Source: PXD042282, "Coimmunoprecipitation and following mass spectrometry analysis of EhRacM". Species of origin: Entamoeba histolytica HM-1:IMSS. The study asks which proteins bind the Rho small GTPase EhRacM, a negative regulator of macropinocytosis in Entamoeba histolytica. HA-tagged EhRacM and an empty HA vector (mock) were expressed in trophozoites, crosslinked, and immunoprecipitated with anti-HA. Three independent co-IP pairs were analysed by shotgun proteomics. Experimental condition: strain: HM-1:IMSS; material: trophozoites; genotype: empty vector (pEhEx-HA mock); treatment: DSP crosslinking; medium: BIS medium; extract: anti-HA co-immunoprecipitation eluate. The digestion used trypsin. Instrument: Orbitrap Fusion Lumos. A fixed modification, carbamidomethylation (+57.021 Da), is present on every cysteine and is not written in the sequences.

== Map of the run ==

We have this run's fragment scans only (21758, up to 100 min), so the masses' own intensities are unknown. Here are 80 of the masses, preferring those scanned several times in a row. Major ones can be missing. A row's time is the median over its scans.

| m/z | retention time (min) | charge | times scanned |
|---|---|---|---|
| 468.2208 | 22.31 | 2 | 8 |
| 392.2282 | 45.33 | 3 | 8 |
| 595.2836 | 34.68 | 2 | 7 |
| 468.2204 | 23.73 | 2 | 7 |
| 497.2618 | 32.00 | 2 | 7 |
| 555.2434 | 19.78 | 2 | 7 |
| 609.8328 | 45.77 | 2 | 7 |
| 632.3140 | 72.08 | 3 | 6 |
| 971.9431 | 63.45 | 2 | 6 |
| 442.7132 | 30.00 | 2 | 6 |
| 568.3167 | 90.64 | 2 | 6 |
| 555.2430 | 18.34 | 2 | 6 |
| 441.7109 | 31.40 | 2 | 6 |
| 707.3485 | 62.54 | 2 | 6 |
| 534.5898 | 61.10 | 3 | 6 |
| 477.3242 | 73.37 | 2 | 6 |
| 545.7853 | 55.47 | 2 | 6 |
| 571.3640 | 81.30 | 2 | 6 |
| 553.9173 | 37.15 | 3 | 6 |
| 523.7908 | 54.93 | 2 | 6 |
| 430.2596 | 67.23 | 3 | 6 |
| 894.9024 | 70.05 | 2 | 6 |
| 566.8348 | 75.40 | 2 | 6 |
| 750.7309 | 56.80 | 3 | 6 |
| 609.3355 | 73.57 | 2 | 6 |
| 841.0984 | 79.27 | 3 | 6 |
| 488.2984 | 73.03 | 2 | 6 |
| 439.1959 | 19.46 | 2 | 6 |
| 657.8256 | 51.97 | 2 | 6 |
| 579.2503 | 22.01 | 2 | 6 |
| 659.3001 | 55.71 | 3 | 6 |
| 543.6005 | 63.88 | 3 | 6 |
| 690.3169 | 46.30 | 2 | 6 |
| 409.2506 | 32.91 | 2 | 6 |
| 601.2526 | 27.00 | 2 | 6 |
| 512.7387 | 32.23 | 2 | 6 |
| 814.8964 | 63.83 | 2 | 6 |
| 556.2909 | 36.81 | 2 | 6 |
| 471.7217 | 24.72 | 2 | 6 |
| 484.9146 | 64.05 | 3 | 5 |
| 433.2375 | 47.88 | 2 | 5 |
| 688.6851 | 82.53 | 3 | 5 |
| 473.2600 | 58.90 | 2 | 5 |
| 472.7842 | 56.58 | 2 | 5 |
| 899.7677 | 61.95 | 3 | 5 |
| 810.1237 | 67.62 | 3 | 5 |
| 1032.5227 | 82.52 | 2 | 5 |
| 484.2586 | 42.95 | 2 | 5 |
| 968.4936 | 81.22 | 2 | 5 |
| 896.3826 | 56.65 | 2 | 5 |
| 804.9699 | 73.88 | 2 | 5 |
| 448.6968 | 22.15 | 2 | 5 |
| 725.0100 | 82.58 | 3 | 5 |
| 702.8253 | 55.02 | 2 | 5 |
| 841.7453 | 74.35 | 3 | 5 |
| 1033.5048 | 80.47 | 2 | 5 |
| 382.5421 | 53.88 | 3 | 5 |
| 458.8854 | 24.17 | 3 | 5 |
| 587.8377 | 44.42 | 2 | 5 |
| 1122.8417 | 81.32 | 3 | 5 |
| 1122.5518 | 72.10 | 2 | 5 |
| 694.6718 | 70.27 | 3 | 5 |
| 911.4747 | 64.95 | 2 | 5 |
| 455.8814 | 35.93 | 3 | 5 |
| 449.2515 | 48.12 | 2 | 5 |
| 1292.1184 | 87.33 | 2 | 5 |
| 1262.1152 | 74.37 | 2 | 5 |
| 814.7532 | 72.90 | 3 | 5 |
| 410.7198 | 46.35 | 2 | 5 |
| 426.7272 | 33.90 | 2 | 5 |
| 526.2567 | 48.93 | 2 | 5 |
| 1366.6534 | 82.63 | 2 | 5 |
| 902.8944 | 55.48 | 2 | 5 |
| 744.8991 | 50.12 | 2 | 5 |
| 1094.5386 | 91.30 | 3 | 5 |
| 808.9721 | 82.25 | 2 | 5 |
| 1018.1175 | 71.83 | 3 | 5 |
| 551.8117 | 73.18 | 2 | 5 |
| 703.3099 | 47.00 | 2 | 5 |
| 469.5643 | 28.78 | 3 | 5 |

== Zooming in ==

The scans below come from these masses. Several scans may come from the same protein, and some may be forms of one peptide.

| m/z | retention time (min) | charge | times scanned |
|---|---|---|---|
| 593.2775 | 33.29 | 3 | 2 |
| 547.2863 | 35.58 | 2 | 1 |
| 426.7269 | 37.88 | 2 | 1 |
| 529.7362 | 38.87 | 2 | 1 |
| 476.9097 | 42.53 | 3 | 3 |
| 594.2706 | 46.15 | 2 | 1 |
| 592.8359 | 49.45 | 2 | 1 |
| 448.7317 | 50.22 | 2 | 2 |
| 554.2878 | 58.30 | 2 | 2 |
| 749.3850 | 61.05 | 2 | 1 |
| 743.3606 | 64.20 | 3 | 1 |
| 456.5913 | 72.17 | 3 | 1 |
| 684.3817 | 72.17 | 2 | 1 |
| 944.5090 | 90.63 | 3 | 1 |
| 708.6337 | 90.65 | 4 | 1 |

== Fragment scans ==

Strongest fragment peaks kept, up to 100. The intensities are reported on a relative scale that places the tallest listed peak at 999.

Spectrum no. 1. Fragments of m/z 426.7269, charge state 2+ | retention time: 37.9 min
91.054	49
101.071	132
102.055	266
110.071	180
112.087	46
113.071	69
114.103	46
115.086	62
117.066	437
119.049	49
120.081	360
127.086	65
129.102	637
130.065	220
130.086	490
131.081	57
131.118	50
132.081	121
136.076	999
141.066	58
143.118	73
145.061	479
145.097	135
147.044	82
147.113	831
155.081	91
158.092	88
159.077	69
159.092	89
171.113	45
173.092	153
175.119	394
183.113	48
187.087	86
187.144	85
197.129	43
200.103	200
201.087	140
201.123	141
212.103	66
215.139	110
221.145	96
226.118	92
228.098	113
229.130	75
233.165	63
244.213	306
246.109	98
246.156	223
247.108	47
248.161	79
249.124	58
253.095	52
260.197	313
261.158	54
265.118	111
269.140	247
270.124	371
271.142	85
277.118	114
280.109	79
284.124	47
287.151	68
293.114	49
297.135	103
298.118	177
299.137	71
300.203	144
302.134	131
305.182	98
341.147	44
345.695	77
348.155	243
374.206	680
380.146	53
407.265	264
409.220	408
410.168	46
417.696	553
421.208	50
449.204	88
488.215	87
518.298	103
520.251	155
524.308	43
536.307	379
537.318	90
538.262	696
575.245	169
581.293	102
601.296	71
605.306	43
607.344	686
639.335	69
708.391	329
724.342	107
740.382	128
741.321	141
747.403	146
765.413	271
Peaks accounted for: 147.113 is y1 | 260.197 is y2 | 407.265 is y3 | 536.307 is y4 | 607.344 is y5 | 708.391 is y6 | 765.413 is y7 | 145.061 is b2 | 246.109 is b3 | 129.102 is y1-18 | 130.086 is y1-17 | 518.298 is y4-18 | 345.695 is y6-18^2 | 747.403 is y7-18 | 374.206 is y7-18^2 | 228.098 is b3-18 | 299.137 is b4-18 | 575.245 is b6-18 | 117.066 is a2 | 284.124 is int. TAE-18 | 302.134 is int. TAE | 348.155 is int. AEF | 449.204 is int. TAEF | 102.055 is immonium E | 120.081 is immonium F
Top hit: SGTAEFIK (near certain)
From: 90 kDa heat shock protein, putative (EHI_163480, C4M3S9)

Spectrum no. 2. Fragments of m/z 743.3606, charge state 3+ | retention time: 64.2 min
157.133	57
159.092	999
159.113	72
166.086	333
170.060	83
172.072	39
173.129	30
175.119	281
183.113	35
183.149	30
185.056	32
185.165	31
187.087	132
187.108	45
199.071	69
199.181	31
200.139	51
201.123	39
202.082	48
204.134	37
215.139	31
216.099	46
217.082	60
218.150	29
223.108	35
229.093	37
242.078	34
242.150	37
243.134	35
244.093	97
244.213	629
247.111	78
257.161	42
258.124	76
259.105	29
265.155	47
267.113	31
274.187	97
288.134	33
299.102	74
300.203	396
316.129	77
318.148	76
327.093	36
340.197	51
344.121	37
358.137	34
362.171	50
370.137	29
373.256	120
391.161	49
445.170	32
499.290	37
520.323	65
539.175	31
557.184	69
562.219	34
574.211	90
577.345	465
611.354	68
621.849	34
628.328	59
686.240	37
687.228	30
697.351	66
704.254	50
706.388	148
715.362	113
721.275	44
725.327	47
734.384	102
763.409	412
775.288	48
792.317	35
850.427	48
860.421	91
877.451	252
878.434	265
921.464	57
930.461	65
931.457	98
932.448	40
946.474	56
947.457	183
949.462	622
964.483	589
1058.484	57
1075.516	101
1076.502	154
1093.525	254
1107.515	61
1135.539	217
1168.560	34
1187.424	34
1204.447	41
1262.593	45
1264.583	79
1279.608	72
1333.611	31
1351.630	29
Peaks accounted for: 175.119 is y1 | 274.187 is y2 | 373.256 is y3 | 520.323 is y4 | 577.345 is y5 | 706.388 is y6 | 763.409 is y7 | 877.451 is y8 | 964.483 is y9 | 1093.525 is y10 | 1279.608 is y11 | 200.139 is b2 | 257.161 is b3 | 499.290 is b5 | 628.328 is b6 | 715.362 is b7 | 949.462 is b9 | 1135.539 is b10 | 1264.583 is b11 | 946.474 is y9-18 | 947.457 is y9-17 | 1075.516 is y10-18 | 1076.502 is y10-17 | 183.113 is b2-17 | 697.351 is b7-18 | 860.421 is b8-18 | 931.457 is b9-18 | 1333.611 is b12-18 | 921.464 is a9 | 172.072 is int. NG | 199.071 is int. ES-18 | 202.082 is int. SN | 215.139 is int. LE-28 | 217.082 is int. ES | 242.150 is int. AGL | 243.134 is int. LE | 244.093 is int. GEG | 258.124 is int. AW | 259.105 is int. SNG | 288.134 is int. WE-28 | 316.129 is int. WE | 358.137 is int. NGEG | 391.161 is int. GEGF | 159.092 is immonium W
Top hit: KAGLEESYAWESNGEGFVVR (near certain)
From: 90 kDa heat shock protein, putative (EHI_163480, C4M3S9)

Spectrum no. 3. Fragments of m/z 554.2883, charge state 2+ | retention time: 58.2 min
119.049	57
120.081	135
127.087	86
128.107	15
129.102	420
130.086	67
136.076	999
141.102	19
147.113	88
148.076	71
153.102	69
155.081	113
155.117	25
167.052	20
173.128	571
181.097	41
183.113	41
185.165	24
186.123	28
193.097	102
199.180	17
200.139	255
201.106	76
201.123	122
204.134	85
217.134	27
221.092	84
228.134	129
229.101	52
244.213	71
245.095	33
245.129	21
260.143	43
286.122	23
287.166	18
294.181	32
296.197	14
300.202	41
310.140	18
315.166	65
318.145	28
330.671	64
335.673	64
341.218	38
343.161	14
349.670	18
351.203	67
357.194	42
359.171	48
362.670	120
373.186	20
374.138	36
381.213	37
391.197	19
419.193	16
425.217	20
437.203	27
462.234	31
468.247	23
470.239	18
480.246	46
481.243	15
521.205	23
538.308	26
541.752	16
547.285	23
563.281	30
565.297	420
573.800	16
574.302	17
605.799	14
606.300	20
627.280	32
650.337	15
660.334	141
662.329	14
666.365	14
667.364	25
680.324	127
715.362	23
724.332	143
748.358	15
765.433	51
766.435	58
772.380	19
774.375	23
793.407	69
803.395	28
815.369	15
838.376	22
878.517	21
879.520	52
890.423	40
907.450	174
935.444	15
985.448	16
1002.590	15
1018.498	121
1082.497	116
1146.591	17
Peaks accounted for: 147.113 is y1 | 294.181 is y2 | 381.213 is y3 | 468.247 is y4 | 565.297 is y5 | 680.324 is y6 | 793.407 is y7 | 907.450 is y8 | 201.123 is b2 | 315.166 is b3 | 129.102 is y1-18 | 130.086 is y1-17 | 547.285 is y5-18 | 890.423 is y8-17 | 183.113 is b2-18 | 173.128 is a2 | 341.218 is int. LNI | 343.161 is int. NID | 419.193 is int. PSSF | 120.081 is immonium F
Top hit: SLNIDPSSFK (near certain)
From: 90 kDa heat shock protein, putative (EHI_163480, C4M3S9)

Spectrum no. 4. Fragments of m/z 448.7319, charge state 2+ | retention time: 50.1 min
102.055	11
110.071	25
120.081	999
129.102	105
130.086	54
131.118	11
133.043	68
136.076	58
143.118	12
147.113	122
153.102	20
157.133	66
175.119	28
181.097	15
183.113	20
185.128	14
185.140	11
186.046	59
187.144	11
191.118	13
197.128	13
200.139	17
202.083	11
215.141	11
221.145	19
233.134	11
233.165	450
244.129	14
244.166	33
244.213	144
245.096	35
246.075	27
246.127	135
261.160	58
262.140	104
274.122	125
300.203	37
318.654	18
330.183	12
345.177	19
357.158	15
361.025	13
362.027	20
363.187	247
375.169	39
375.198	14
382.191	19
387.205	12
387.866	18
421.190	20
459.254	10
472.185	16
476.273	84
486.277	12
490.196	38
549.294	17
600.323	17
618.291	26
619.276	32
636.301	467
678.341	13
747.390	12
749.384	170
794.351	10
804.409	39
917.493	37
Peaks accounted for: 147.113 is y1 | 262.140 is y2 | 363.187 is y3 | 476.273 is y4 | 636.301 is y5 | 318.654 is y5^2 | 749.384 is y6 | 375.198 is y6^2 | 261.160 is b2 | 421.190 is b3 | 129.102 is y1-18 | 130.086 is y1-17 | 244.129 is y2-18 | 345.177 is y3-18 | 618.291 is y5-18 | 619.276 is y5-17 | 233.165 is a2 | 187.144 is int. IT-28 | 197.128 is int. IT-18 | 215.141 is int. IT | 246.127 is int. LC-28 | 274.122 is int. LC | 357.158 is int. CIT-18 | 375.169 is int. CIT | 387.205 is int. LCI | 490.196 is int. CITD | 120.081 is immonium F | 133.043 is immonium C(cam)
Top hit: FLCITDK (near certain)
From: 90 kDa heat shock protein, putative (EHI_163480, C4M3S9)

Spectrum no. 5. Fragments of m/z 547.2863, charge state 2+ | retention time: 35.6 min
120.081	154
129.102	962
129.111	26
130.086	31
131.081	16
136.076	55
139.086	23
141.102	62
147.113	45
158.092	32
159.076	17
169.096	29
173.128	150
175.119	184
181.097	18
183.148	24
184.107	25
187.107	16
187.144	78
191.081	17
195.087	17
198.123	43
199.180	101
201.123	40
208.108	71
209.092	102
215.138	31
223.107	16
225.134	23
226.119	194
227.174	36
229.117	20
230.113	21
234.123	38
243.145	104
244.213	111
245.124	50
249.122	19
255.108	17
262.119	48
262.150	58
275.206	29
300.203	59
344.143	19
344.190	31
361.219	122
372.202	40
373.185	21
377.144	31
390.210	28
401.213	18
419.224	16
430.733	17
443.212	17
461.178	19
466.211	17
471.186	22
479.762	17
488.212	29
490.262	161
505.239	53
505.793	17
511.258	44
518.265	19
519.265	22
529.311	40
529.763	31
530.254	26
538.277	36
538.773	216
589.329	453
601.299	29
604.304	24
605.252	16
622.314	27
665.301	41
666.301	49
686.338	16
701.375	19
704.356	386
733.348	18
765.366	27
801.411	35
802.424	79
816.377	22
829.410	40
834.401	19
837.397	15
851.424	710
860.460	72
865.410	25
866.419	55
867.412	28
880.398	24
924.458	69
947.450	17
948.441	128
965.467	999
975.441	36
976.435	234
Peaks accounted for: 175.119 is y1 | 262.150 is y2 | 361.219 is y3 | 490.262 is y4 | 589.329 is y5 | 704.356 is y6 | 851.424 is y7 | 965.467 is y8 | 243.145 is b2 | 390.210 is b3 | 505.239 is b4 | 604.304 is b5 | 733.348 is b6 | 158.092 is y1-17 | 245.124 is y2-17 | 344.190 is y3-17 | 834.401 is y7-17 | 947.450 is y8-18 | 948.441 is y8-17 | 225.134 is b2-18 | 226.119 is b2-17 | 372.202 is b3-18 | 373.185 is b3-17 | 488.212 is b4-17 | 538.277 is parent-18^2 | 538.773 is parent-17^2 | 169.096 is int. VS-18 | 187.107 is int. VS | 201.123 is int. VE-28 | 229.117 is int. VE | 234.123 is int. NF-28 | 262.119 is int. NF | 344.143 is int. DVE | 377.144 is int. NFD | 443.212 is int. DVEV | 120.081 is immonium F
Top hit: KNFDVEVSR (near certain)
From: 90 kDa heat shock protein, putative (EHI_163480, C4M3S9)

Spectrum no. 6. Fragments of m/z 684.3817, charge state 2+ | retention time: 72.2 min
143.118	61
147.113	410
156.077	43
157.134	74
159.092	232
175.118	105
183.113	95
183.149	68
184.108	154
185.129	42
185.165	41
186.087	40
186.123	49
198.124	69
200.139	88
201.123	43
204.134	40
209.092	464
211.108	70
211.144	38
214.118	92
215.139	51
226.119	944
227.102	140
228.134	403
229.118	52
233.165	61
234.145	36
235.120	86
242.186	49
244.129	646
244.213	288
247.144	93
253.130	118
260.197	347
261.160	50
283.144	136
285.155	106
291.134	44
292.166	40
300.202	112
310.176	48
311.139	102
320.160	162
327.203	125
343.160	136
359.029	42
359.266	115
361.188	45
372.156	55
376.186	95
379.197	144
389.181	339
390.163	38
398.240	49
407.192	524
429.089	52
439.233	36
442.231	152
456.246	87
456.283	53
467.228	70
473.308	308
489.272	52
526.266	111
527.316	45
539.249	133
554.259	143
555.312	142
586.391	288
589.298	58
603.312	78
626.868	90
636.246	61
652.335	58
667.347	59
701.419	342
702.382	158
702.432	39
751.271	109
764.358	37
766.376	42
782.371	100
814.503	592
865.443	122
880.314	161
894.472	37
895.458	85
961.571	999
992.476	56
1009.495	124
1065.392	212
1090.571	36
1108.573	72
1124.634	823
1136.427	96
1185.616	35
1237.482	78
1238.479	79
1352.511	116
Peaks accounted for: 147.113 is y1 | 260.197 is y2 | 359.266 is y3 | 473.308 is y4 | 586.391 is y5 | 701.419 is y6 | 814.503 is y7 | 961.571 is y8 | 1124.634 is y9 | 626.868 is y10^2 | 244.129 is b2 | 407.192 is b3 | 554.259 is b4 | 667.347 is b5 | 782.371 is b6 | 895.458 is b7 | 1009.495 is b8 | 1108.573 is b9 | 242.186 is y2-18 | 456.283 is y4-17 | 226.119 is b2-18 | 227.102 is b2-17 | 389.181 is b3-18 | 390.163 is b3-17 | 764.358 is b6-18 | 992.476 is b8-17 | 379.197 is a3 | 526.266 is a4 | 186.123 is int. NV-28 | 200.139 is int. IN-28 | 201.123 is int. LD-28 | 214.118 is int. NV | 228.134 is int. IN | 229.118 is int. LD | 233.165 is int. FL-28 | 261.160 is int. FL | 283.144 is int. YF-28 | 292.166 is int. KY | 311.139 is int. YF | 327.203 is int. INV | 343.160 is int. DIN | 376.186 is int. FLD | 439.233 is int. KYF | 442.231 is int. DINV | 456.246 is int. LDIN | 489.272 is int. FLDI | 539.249 is int. YFLD
Top hit: DKYFLDINVLK (near certain)
From: 90 kDa heat shock protein, putative (EHI_163480, C4M3S9)

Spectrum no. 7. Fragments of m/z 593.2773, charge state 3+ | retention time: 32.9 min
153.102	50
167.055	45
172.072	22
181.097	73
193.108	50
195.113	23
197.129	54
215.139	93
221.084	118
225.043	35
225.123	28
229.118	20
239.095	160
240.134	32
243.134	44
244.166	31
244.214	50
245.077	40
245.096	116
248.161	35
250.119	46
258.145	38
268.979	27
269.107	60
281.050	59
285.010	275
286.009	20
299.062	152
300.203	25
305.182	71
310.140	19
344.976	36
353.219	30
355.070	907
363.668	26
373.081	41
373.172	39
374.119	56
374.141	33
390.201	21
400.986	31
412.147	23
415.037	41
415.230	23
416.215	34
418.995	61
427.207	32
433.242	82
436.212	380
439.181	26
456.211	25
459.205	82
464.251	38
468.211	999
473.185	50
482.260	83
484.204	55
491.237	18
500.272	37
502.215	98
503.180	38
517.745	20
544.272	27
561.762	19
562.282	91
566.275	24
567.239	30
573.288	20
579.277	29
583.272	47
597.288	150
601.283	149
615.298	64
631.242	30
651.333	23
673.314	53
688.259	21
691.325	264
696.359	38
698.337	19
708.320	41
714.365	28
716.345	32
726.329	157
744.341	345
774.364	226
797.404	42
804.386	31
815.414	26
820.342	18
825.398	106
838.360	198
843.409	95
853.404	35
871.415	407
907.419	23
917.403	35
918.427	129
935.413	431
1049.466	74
Peaks accounted for: 248.161 is y2 | 305.182 is y3 | 433.242 is y4 | 562.282 is y5 | 691.325 is y6 | 838.360 is y7 | 935.413 is y8 | 468.211 is y8^2 | 517.745 is y9^2 | 243.134 is b2 | 500.272 is b4 | 615.298 is b5 | 744.341 is b6 | 843.409 is b7 | 415.230 is y4-18 | 416.215 is y4-17 | 544.272 is y5-18 | 673.314 is y6-18 | 774.364 is y7-64 | 871.415 is y8-64 | 917.403 is y8-18 | 436.212 is y8-64^2 | 459.205 is y8-18^2 | 225.123 is b2-18 | 353.219 is b3-18 | 482.260 is b4-18 | 597.288 is b5-18 | 726.329 is b6-18 | 363.668 is b6-18^2 | 825.398 is b7-18 | 215.139 is a2 | 716.345 is a6 | 815.414 is a7 | 197.129 is int. VP | 229.118 is int. EV | 240.134 is int. KE-18 | 245.077 is int. ED | 245.096 is int. PM(ox) | 258.145 is int. KE | 373.172 is int. KED | 374.119 is int. EDE | 374.141 is int. PM(ox)E | 473.185 is int. EDEV | 502.215 is int. KEDE | 503.180 is int. PM(ox)EE | 631.242 is int. PM(ox)EEQ | 688.259 is int. PM(ox)EEQG
Top hit: ELKEDEVPM(ox)EEQGTK (near certain)
From: 90 kDa heat shock protein, putative (EHI_163480, C4M3S9)

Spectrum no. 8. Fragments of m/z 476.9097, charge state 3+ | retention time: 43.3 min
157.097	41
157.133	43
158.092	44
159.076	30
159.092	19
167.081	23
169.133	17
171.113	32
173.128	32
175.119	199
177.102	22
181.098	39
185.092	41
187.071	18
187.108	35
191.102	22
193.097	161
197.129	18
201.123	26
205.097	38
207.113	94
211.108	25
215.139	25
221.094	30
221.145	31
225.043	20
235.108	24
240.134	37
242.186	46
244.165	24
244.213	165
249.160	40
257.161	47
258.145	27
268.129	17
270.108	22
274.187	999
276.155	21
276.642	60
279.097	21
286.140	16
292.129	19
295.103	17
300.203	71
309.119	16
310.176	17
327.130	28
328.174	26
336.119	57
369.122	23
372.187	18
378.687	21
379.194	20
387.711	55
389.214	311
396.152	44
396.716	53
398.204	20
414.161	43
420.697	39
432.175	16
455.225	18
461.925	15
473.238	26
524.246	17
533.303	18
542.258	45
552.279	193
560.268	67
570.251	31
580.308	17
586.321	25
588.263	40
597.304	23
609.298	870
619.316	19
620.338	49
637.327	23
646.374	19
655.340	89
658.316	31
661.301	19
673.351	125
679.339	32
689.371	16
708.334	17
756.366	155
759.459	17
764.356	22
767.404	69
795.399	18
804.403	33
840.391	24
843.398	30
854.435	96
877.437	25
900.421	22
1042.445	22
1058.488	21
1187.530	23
Peaks accounted for: 175.119 is y1 | 274.187 is y2 | 389.214 is y3 | 552.279 is y4 | 276.642 is y4^2 | 609.298 is y5 | 756.366 is y6 | 378.687 is y6^2 | 843.398 is y7 | 900.421 is y8 | 1058.488 is y10 | 1187.530 is y11 | 658.316 is y12^2 | 242.186 is b2 | 586.321 is b6 | 673.351 is b7 | 877.437 is b9 | 158.092 is y1-17 | 257.161 is y2-17 | 372.187 is y3-17 | 268.129 is y4-17^2 | 655.340 is b7-18 | 328.174 is b7-18^2 | 159.076 is int. GT | 177.102 is int. FG-28 | 187.071 is int. EG | 193.097 is int. GY-28 | 205.097 is int. FG | 207.113 is int. SF-28 | 221.094 is int. GY | 235.108 is int. SF | 240.134 is int. KE-18 | 258.145 is int. KE | 279.097 is int. YD | 292.129 is int. GSF | 336.119 is int. GYD
Top hit: IKEGTGSFGYDVR (near certain)
From: Chaperonin 1 60 kDa (EHI_178570, A0A8U0WP12)

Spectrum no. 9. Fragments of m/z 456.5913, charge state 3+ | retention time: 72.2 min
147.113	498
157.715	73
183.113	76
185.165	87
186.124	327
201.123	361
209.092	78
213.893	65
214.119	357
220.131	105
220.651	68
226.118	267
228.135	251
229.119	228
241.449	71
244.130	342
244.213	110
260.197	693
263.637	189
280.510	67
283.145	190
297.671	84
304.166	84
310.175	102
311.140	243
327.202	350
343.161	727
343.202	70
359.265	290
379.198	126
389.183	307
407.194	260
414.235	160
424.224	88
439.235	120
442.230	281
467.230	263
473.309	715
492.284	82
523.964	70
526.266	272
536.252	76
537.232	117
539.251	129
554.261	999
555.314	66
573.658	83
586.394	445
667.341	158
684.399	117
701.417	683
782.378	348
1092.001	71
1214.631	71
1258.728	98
The same neutral mass as scan 6, at another charge and at about the same time. Recurring here: scan 6's b5, b6, y1, y2, y3, y4, y5 and y6.
Peaks accounted for: 147.113 is y1 | 260.197 is y2 | 359.265 is y3 | 473.309 is y4 | 586.394 is y5 | 701.417 is y6 | 244.130 is b2 | 407.194 is b3 | 554.261 is b4 | 667.341 is b5 | 782.378 is b6 | 684.399 is y6-17 | 226.118 is b2-18 | 389.183 is b3-18 | 536.252 is b4-18 | 537.232 is b4-17 | 379.198 is a3 | 526.266 is a4 | 186.124 is int. NV-28 | 201.123 is int. LD-28 | 214.119 is int. NV | 228.135 is int. IN | 229.119 is int. LD | 283.145 is int. YF-28 | 311.140 is int. YF | 327.202 is int. INV | 343.161 is int. DIN | 424.224 is int. YFL | 439.235 is int. KYF | 442.230 is int. DINV | 539.251 is int. YFLD
Top hit: DKYFLDINVLK (near certain)
From: 90 kDa heat shock protein, putative (EHI_163480, C4M3S9)

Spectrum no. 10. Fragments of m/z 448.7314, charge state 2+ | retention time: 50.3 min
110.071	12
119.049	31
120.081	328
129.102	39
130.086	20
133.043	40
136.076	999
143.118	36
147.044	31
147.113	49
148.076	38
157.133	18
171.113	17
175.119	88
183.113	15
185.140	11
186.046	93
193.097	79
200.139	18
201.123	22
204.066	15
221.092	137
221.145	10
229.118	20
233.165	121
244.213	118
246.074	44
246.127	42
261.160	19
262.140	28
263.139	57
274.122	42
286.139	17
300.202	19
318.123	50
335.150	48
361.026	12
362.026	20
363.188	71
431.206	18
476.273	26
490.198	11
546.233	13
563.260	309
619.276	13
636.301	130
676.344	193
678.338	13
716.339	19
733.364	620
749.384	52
Same precursor as scan 4 and at about the same time. Shared peaks include scan 4's b2, y1, y2, y3, y4, y5 and y6.
Peaks accounted for: 147.113 is y1 | 262.140 is y2 | 363.188 is y3 | 476.273 is y4 | 636.301 is y5 | 749.384 is y6 | 261.160 is b2 | 129.102 is y1-18 | 130.086 is y1-17 | 619.276 is y5-17 | 233.165 is a2 | 120.081 is immonium F | 133.043 is immonium C(cam)
Top hit: FLCITDK (near certain)
From: 90 kDa heat shock protein, putative (EHI_163480, C4M3S9)

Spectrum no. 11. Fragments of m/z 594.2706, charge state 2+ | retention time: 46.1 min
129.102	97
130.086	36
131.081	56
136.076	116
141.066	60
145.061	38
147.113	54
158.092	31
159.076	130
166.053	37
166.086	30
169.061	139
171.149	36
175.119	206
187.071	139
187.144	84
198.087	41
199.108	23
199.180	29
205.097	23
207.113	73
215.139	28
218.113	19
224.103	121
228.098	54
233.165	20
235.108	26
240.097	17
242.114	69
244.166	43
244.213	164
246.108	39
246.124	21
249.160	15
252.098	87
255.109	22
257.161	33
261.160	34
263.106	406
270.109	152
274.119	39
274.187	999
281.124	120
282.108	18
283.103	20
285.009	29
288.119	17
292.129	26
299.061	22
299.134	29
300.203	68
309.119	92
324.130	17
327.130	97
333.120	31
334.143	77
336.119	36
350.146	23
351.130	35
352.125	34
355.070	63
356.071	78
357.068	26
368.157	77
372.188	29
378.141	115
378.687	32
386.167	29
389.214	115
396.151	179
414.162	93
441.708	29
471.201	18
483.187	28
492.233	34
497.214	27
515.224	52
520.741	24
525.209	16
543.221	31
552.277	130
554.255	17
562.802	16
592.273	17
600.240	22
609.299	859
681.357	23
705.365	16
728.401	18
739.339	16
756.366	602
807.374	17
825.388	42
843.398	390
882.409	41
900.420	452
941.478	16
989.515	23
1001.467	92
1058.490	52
Compared with scan 8, this peptide measures about 241.18 Da lighter. The peaks in common include scan 8's y3, y4, y5, y6, y6^2, y7, y8 and y10.
Peaks accounted for: 175.119 is y1 | 274.187 is y2 | 389.214 is y3 | 552.277 is y4 | 609.299 is y5 | 756.366 is y6 | 378.687 is y6^2 | 843.398 is y7 | 900.420 is y8 | 1001.467 is y9 | 1058.490 is y10 | 187.071 is b2 | 288.119 is b3 | 158.092 is y1-17 | 257.161 is y2-17 | 372.188 is y3-17 | 592.273 is y5-17 | 739.339 is y6-17 | 825.388 is y7-18 | 882.409 is y8-18 | 441.708 is y8-18^2 | 492.233 is y9-18^2 | 520.741 is y10-18^2 | 169.061 is b2-18 | 270.109 is b3-18 | 327.130 is b4-18 | 414.162 is b5-18 | 159.076 is a2 | 145.061 is int. GS | 205.097 is int. FG | 207.113 is int. SF-28 | 228.098 is int. TGS-18 | 235.108 is int. SF | 246.108 is int. TGS | 274.119 is int. GSF-18 | 292.129 is int. GSF | 336.119 is int. GYD | 368.157 is int. FGY | 483.187 is int. FGYD | 136.076 is immonium Y
Top hit: EGTGSFGYDVR (near certain)
From: Chaperonin 1 60 kDa (EHI_178570, A0A8U0WP12)

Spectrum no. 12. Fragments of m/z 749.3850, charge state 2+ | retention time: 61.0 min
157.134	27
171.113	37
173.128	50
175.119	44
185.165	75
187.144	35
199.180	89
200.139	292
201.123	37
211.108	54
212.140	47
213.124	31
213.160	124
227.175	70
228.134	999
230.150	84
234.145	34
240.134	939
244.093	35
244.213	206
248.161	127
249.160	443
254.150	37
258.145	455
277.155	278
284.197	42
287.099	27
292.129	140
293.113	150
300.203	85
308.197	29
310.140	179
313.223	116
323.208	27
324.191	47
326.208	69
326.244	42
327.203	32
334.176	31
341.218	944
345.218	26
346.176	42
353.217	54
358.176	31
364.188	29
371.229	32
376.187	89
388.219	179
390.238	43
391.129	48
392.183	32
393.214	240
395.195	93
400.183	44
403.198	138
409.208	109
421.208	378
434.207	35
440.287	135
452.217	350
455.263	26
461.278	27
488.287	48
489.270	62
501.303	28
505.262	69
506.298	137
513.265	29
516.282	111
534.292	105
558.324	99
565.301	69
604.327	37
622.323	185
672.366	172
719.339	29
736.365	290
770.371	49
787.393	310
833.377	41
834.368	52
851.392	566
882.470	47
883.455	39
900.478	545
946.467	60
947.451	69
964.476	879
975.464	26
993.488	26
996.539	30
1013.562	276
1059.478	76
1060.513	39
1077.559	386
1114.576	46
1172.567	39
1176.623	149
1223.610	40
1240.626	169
Peaks accounted for: 248.161 is y2 | 395.195 is y3 | 452.217 is y4 | 565.301 is y5 | 622.323 is y6 | 736.365 is y7 | 851.392 is y8 | 964.476 is y9 | 1077.559 is y10 | 1240.626 is y11 | 258.145 is b3 | 421.208 is b4 | 534.292 is b5 | 388.219 is y4-64 | 434.207 is y4-18 | 501.303 is y5-64 | 558.324 is y6-64 | 672.366 is y7-64 | 719.339 is y7-17 | 787.393 is y8-64 | 833.377 is y8-18 | 834.368 is y8-17 | 900.478 is y9-64 | 946.467 is y9-18 | 947.451 is y9-17 | 1013.562 is y10-64 | 1176.623 is y11-64 | 240.134 is b3-18 | 403.198 is b4-18 | 516.282 is b5-18 | 230.150 is a3 | 393.214 is a4 | 506.298 is a5 | 228.134 is int. GIG | 287.099 is int. DNG | 346.176 is int. SIY-18 | 364.188 is int. SIY | 390.238 is int. IYI | 400.183 is int. IDNG | 505.262 is int. YIID
Top hit: GSIYIIDNGIGM(ox)TK (near certain)
From: 90 kDa heat shock protein, putative (EHI_163480, C4M3S9)

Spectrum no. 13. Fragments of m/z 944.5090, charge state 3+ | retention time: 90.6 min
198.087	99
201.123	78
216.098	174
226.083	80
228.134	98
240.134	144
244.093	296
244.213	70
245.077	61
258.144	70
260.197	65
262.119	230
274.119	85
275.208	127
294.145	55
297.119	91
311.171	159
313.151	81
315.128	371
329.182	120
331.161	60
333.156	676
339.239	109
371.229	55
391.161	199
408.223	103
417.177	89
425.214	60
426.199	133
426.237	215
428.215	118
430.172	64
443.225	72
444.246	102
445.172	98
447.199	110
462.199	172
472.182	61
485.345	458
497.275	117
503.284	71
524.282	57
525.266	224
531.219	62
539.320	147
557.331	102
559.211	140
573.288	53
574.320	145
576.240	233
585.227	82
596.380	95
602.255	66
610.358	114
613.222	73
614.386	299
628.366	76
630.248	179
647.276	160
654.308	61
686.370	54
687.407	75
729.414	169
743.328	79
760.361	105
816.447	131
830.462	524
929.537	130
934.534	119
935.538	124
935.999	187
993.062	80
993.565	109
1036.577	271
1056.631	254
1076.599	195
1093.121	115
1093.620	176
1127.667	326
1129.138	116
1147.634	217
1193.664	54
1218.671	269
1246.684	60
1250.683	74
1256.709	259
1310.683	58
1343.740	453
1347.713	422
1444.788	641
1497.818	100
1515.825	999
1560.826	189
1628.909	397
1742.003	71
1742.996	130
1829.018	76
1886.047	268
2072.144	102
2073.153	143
Peaks accounted for: 275.208 is y2 | 485.345 is y4 | 614.386 is y5 | 729.414 is y6 | 830.462 is y7 | 1056.631 is y9 | 1127.667 is y10 | 1256.709 is y11 | 1343.740 is y12 | 1444.788 is y13 | 1515.825 is y14 | 1628.909 is y15 | 1742.003 is y16 | 1829.018 is y17 | 1886.047 is y18 | 993.062 is y19^2 | 2072.144 is y20 | 1036.577 is y20^2 | 1093.121 is y21^2 | 333.156 is b3 | 447.199 is b4 | 576.240 is b5 | 647.276 is b6 | 760.361 is b7 | 596.380 is y5-18 | 1497.818 is y14-18 | 430.172 is b4-17 | 559.211 is b5-17 | 630.248 is b6-17 | 201.123 is int. IS | 216.098 is int. NE-28 | 226.083 is int. NE-18 | 240.134 is int. GSL-18 | 244.093 is int. NE | 245.077 is int. DE | 258.144 is int. GSL | 262.119 is int. FN | 297.119 is int. NEA-18 | 315.128 is int. NEA | 331.161 is int. SVGS | 339.239 is int. PIK | 371.229 is int. AISV | 391.161 is int. FNE | 428.215 is int. NEAI | 462.199 is int. AFNE | 993.565 is y19^2 iso1 | 1093.620 is y21^2 iso1 | 1742.996 is y16 iso1 | 2073.153 is y20 iso1
Top hit: NAFNEAISVGSLIATSEALITDEPIKK (near certain)
From: Chaperonin 1 60 kDa (EHI_178570, A0A8U0WP12)

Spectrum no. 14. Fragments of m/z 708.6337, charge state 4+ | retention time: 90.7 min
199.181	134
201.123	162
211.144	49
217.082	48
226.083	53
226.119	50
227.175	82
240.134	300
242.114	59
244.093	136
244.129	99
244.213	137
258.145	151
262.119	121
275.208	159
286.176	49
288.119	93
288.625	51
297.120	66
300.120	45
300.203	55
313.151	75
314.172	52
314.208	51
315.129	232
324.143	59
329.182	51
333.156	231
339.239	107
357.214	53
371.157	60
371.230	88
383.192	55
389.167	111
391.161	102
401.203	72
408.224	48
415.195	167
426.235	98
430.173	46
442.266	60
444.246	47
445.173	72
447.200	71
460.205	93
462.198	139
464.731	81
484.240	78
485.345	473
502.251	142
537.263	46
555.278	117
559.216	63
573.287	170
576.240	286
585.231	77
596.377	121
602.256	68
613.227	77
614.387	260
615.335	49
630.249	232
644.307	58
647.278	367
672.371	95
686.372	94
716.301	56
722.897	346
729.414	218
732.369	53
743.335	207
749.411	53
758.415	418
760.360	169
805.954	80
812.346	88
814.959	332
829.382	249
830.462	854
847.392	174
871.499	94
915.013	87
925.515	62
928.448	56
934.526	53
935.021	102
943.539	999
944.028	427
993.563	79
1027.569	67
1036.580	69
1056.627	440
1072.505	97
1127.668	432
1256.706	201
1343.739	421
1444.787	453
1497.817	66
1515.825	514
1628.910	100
Same neutral mass as scan 13, at another charge and at about the same time. Recurring here: that scan's y9, y10, y11, y12, y13, y14, y15 and y20^2.
Peaks accounted for: 275.208 is y2 | 485.345 is y4 | 614.387 is y5 | 729.414 is y6 | 830.462 is y7 | 943.539 is y8 | 1056.627 is y9 | 1127.668 is y10 | 1256.706 is y11 | 1343.739 is y12 | 672.371 is y12^2 | 1444.787 is y13 | 722.897 is y13^2 | 1515.825 is y14 | 758.415 is y14^2 | 1628.910 is y15 | 814.959 is y15^2 | 871.499 is y16^2 | 915.013 is y17^2 | 1036.580 is y20^2 | 333.156 is b3 | 447.200 is b4 | 576.240 is b5 | 647.278 is b6 | 760.360 is b7 | 847.392 is b8 | 596.377 is y5-18 | 1497.817 is y14-18 | 749.411 is y14-18^2 | 805.954 is y15-18^2 | 934.526 is y18-18^2 | 935.021 is y18-17^2 | 1027.569 is y20-18^2 | 430.173 is b4-17 | 559.216 is b5-17 | 630.249 is b6-17 | 743.335 is b7-17 | 829.382 is b8-18 | 928.448 is b9-18 | 1072.505 is b11-18 | 732.369 is a7 | 199.181 is int. LI-28 | 201.123 is int. IS | 211.144 is int. PI | 217.082 is int. SE | 226.083 is int. NE-18 | 226.119 is int. SVG-18 | 227.175 is int. LI | 240.134 is int. GSL-18 | 244.093 is int. NE | 244.129 is int. SVG | 258.145 is int. GSL | 262.119 is int. FN | 286.176 is int. IAT | 288.119 is int. SEA | 297.120 is int. NEA-18 | 314.172 is int. EAI | 314.208 is int. SLI | 315.129 is int. NEA | 339.239 is int. PIK | 357.214 is int. ISVG | 371.230 is int. AISV | 389.167 is int. ATSE | 391.161 is int. FNE | 401.203 is int. EAIS | 462.198 is int. AFNE
Top hit: NAFNEAISVGSLIATSEALITDEPIKK (near certain)
From: Chaperonin 1 60 kDa (EHI_178570, A0A8U0WP12)

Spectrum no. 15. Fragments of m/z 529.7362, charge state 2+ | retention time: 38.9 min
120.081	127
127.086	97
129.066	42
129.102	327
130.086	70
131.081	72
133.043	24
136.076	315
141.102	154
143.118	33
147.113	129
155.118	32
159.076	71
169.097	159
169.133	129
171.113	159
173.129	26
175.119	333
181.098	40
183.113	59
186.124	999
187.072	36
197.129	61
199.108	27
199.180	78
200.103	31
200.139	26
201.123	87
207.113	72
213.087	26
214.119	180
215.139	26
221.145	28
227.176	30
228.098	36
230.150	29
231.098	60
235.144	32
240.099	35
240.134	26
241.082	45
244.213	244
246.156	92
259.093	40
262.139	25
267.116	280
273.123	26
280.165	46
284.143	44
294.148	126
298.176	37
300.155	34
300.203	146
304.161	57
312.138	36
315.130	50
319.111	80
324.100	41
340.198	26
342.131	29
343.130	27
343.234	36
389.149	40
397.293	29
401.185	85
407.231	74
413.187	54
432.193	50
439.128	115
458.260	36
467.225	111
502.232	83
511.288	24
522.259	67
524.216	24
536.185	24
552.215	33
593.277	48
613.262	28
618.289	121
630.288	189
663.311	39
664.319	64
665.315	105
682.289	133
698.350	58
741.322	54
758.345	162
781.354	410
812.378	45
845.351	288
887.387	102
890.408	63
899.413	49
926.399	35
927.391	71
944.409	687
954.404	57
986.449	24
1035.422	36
Peaks accounted for: 147.113 is y1 | 294.148 is y2 | 407.231 is y3 | 522.259 is y4 | 682.289 is y5 | 845.351 is y6 | 214.119 is b2 | 129.102 is y1-18 | 130.086 is y1-17 | 230.150 is y2-64 | 343.234 is y3-64 | 458.260 is y4-64 | 618.289 is y5-64 | 781.354 is y6-64 | 927.391 is y7-17 | 186.124 is a2 | 389.149 is int. CDL | 439.128 is int. YCD | 536.185 is int. CDLM(ox) | 552.215 is int. YCDL | 133.043 is immonium C(cam) | 136.076 is immonium Y
Top hit: NVYCDLM(ox)K (near certain)
From: Chaperonin 1 60 kDa (EHI_178570, A0A8U0WP12)

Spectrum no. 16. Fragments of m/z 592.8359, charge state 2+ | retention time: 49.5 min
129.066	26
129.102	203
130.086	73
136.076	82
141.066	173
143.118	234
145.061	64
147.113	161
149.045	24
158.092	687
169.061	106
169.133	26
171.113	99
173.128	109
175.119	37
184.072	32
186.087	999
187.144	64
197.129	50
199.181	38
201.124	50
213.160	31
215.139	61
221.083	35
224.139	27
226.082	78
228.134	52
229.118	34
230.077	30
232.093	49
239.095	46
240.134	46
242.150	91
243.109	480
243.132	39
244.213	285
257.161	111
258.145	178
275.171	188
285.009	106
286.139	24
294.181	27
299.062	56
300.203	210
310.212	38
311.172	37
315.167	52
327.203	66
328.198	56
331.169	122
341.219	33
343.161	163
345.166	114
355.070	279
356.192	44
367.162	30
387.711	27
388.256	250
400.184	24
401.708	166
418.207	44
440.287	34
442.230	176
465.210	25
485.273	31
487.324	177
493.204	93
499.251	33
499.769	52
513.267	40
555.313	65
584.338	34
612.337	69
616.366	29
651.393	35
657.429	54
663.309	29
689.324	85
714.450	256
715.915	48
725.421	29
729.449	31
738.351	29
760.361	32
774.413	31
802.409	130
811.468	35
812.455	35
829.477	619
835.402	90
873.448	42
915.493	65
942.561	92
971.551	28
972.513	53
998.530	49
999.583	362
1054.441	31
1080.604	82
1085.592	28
Peaks accounted for: 147.113 is y1 | 275.171 is y2 | 388.256 is y3 | 487.324 is y4 | 657.429 is y6 | 714.450 is y7 | 829.477 is y8 | 942.561 is y9 | 999.583 is y10 | 186.087 is b2 | 243.109 is b3 | 356.192 is b4 | 129.102 is y1-18 | 130.086 is y1-17 | 257.161 is y2-18 | 258.145 is y2-17 | 811.468 is y8-18 | 812.455 is y8-17 | 169.061 is b2-17 | 226.082 is b3-17 | 158.092 is a2 | 328.198 is a4 | 129.066 is int. AG | 143.118 is int. GI-28 | 171.113 is int. GI | 201.124 is int. ID-28 | 213.160 is int. IV | 228.134 is int. GGI | 229.118 is int. ID | 230.077 is int. DGG | 242.150 is int. IQ | 286.139 is int. GID | 327.203 is int. GGIV | 341.219 is int. VIQ | 343.161 is int. GIDG
Top hit: NAGIDGGIVIQK (near certain)
From: Chaperonin 1 60 kDa (EHI_178570, A0A8U0WP12)

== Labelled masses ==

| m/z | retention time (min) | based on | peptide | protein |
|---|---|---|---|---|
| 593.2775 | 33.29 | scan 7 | ELKEDEVPM(ox)EEQGTK | 90 kDa heat shock protein, putative (C4M3S9) |
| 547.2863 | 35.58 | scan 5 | KNFDVEVSR | 90 kDa heat shock protein, putative (C4M3S9) |
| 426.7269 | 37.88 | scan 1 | SGTAEFIK | 90 kDa heat shock protein, putative (C4M3S9) |
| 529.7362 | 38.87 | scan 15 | NVYCDLM(ox)K | Chaperonin 1 60 kDa (A0A8U0WP12) |
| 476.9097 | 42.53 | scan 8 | IKEGTGSFGYDVR | Chaperonin 1 60 kDa (A0A8U0WP12) |
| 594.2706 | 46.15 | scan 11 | EGTGSFGYDVR | Chaperonin 1 60 kDa (A0A8U0WP12) |
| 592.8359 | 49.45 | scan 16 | NAGIDGGIVIQK | Chaperonin 1 60 kDa (A0A8U0WP12) |
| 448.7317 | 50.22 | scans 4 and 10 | FLCITDK | 90 kDa heat shock protein, putative (C4M3S9) |
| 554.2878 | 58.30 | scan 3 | SLNIDPSSFK | 90 kDa heat shock protein, putative (C4M3S9) |
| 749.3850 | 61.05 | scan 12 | GSIYIIDNGIGM(ox)TK | 90 kDa heat shock protein, putative (C4M3S9) |
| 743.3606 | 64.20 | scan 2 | KAGLEESYAWESNGEGFVVR | 90 kDa heat shock protein, putative (C4M3S9) |
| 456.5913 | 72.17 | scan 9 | DKYFLDINVLK | 90 kDa heat shock protein, putative (C4M3S9) |
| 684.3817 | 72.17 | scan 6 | DKYFLDINVLK | 90 kDa heat shock protein, putative (C4M3S9) |
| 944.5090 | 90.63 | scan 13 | NAFNEAISVGSLIATSEALITDEPIKK | Chaperonin 1 60 kDa (A0A8U0WP12) |
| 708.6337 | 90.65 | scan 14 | NAFNEAISVGSLIATSEALITDEPIKK | Chaperonin 1 60 kDa (A0A8U0WP12) |

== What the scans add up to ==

- Scans 1, 2, 3, 4, 5, 6, 7, 9, 10 and 12: 8 peptides of 90 kDa heat shock protein, putative (EHI_163480, C4M3S9). These scans cover residues 20-28, 61-77, 87-100, 113-120, 155-189 and 196-206 of its 711 residues.
- Scans 8, 11, 13, 14, 15 and 16: 5 peptides of Chaperonin 1 60 kDa (EHI_178570, A0A8U0WP12). These scans cover residues 462-486, 488-495 and 507-533 of its 536 residues.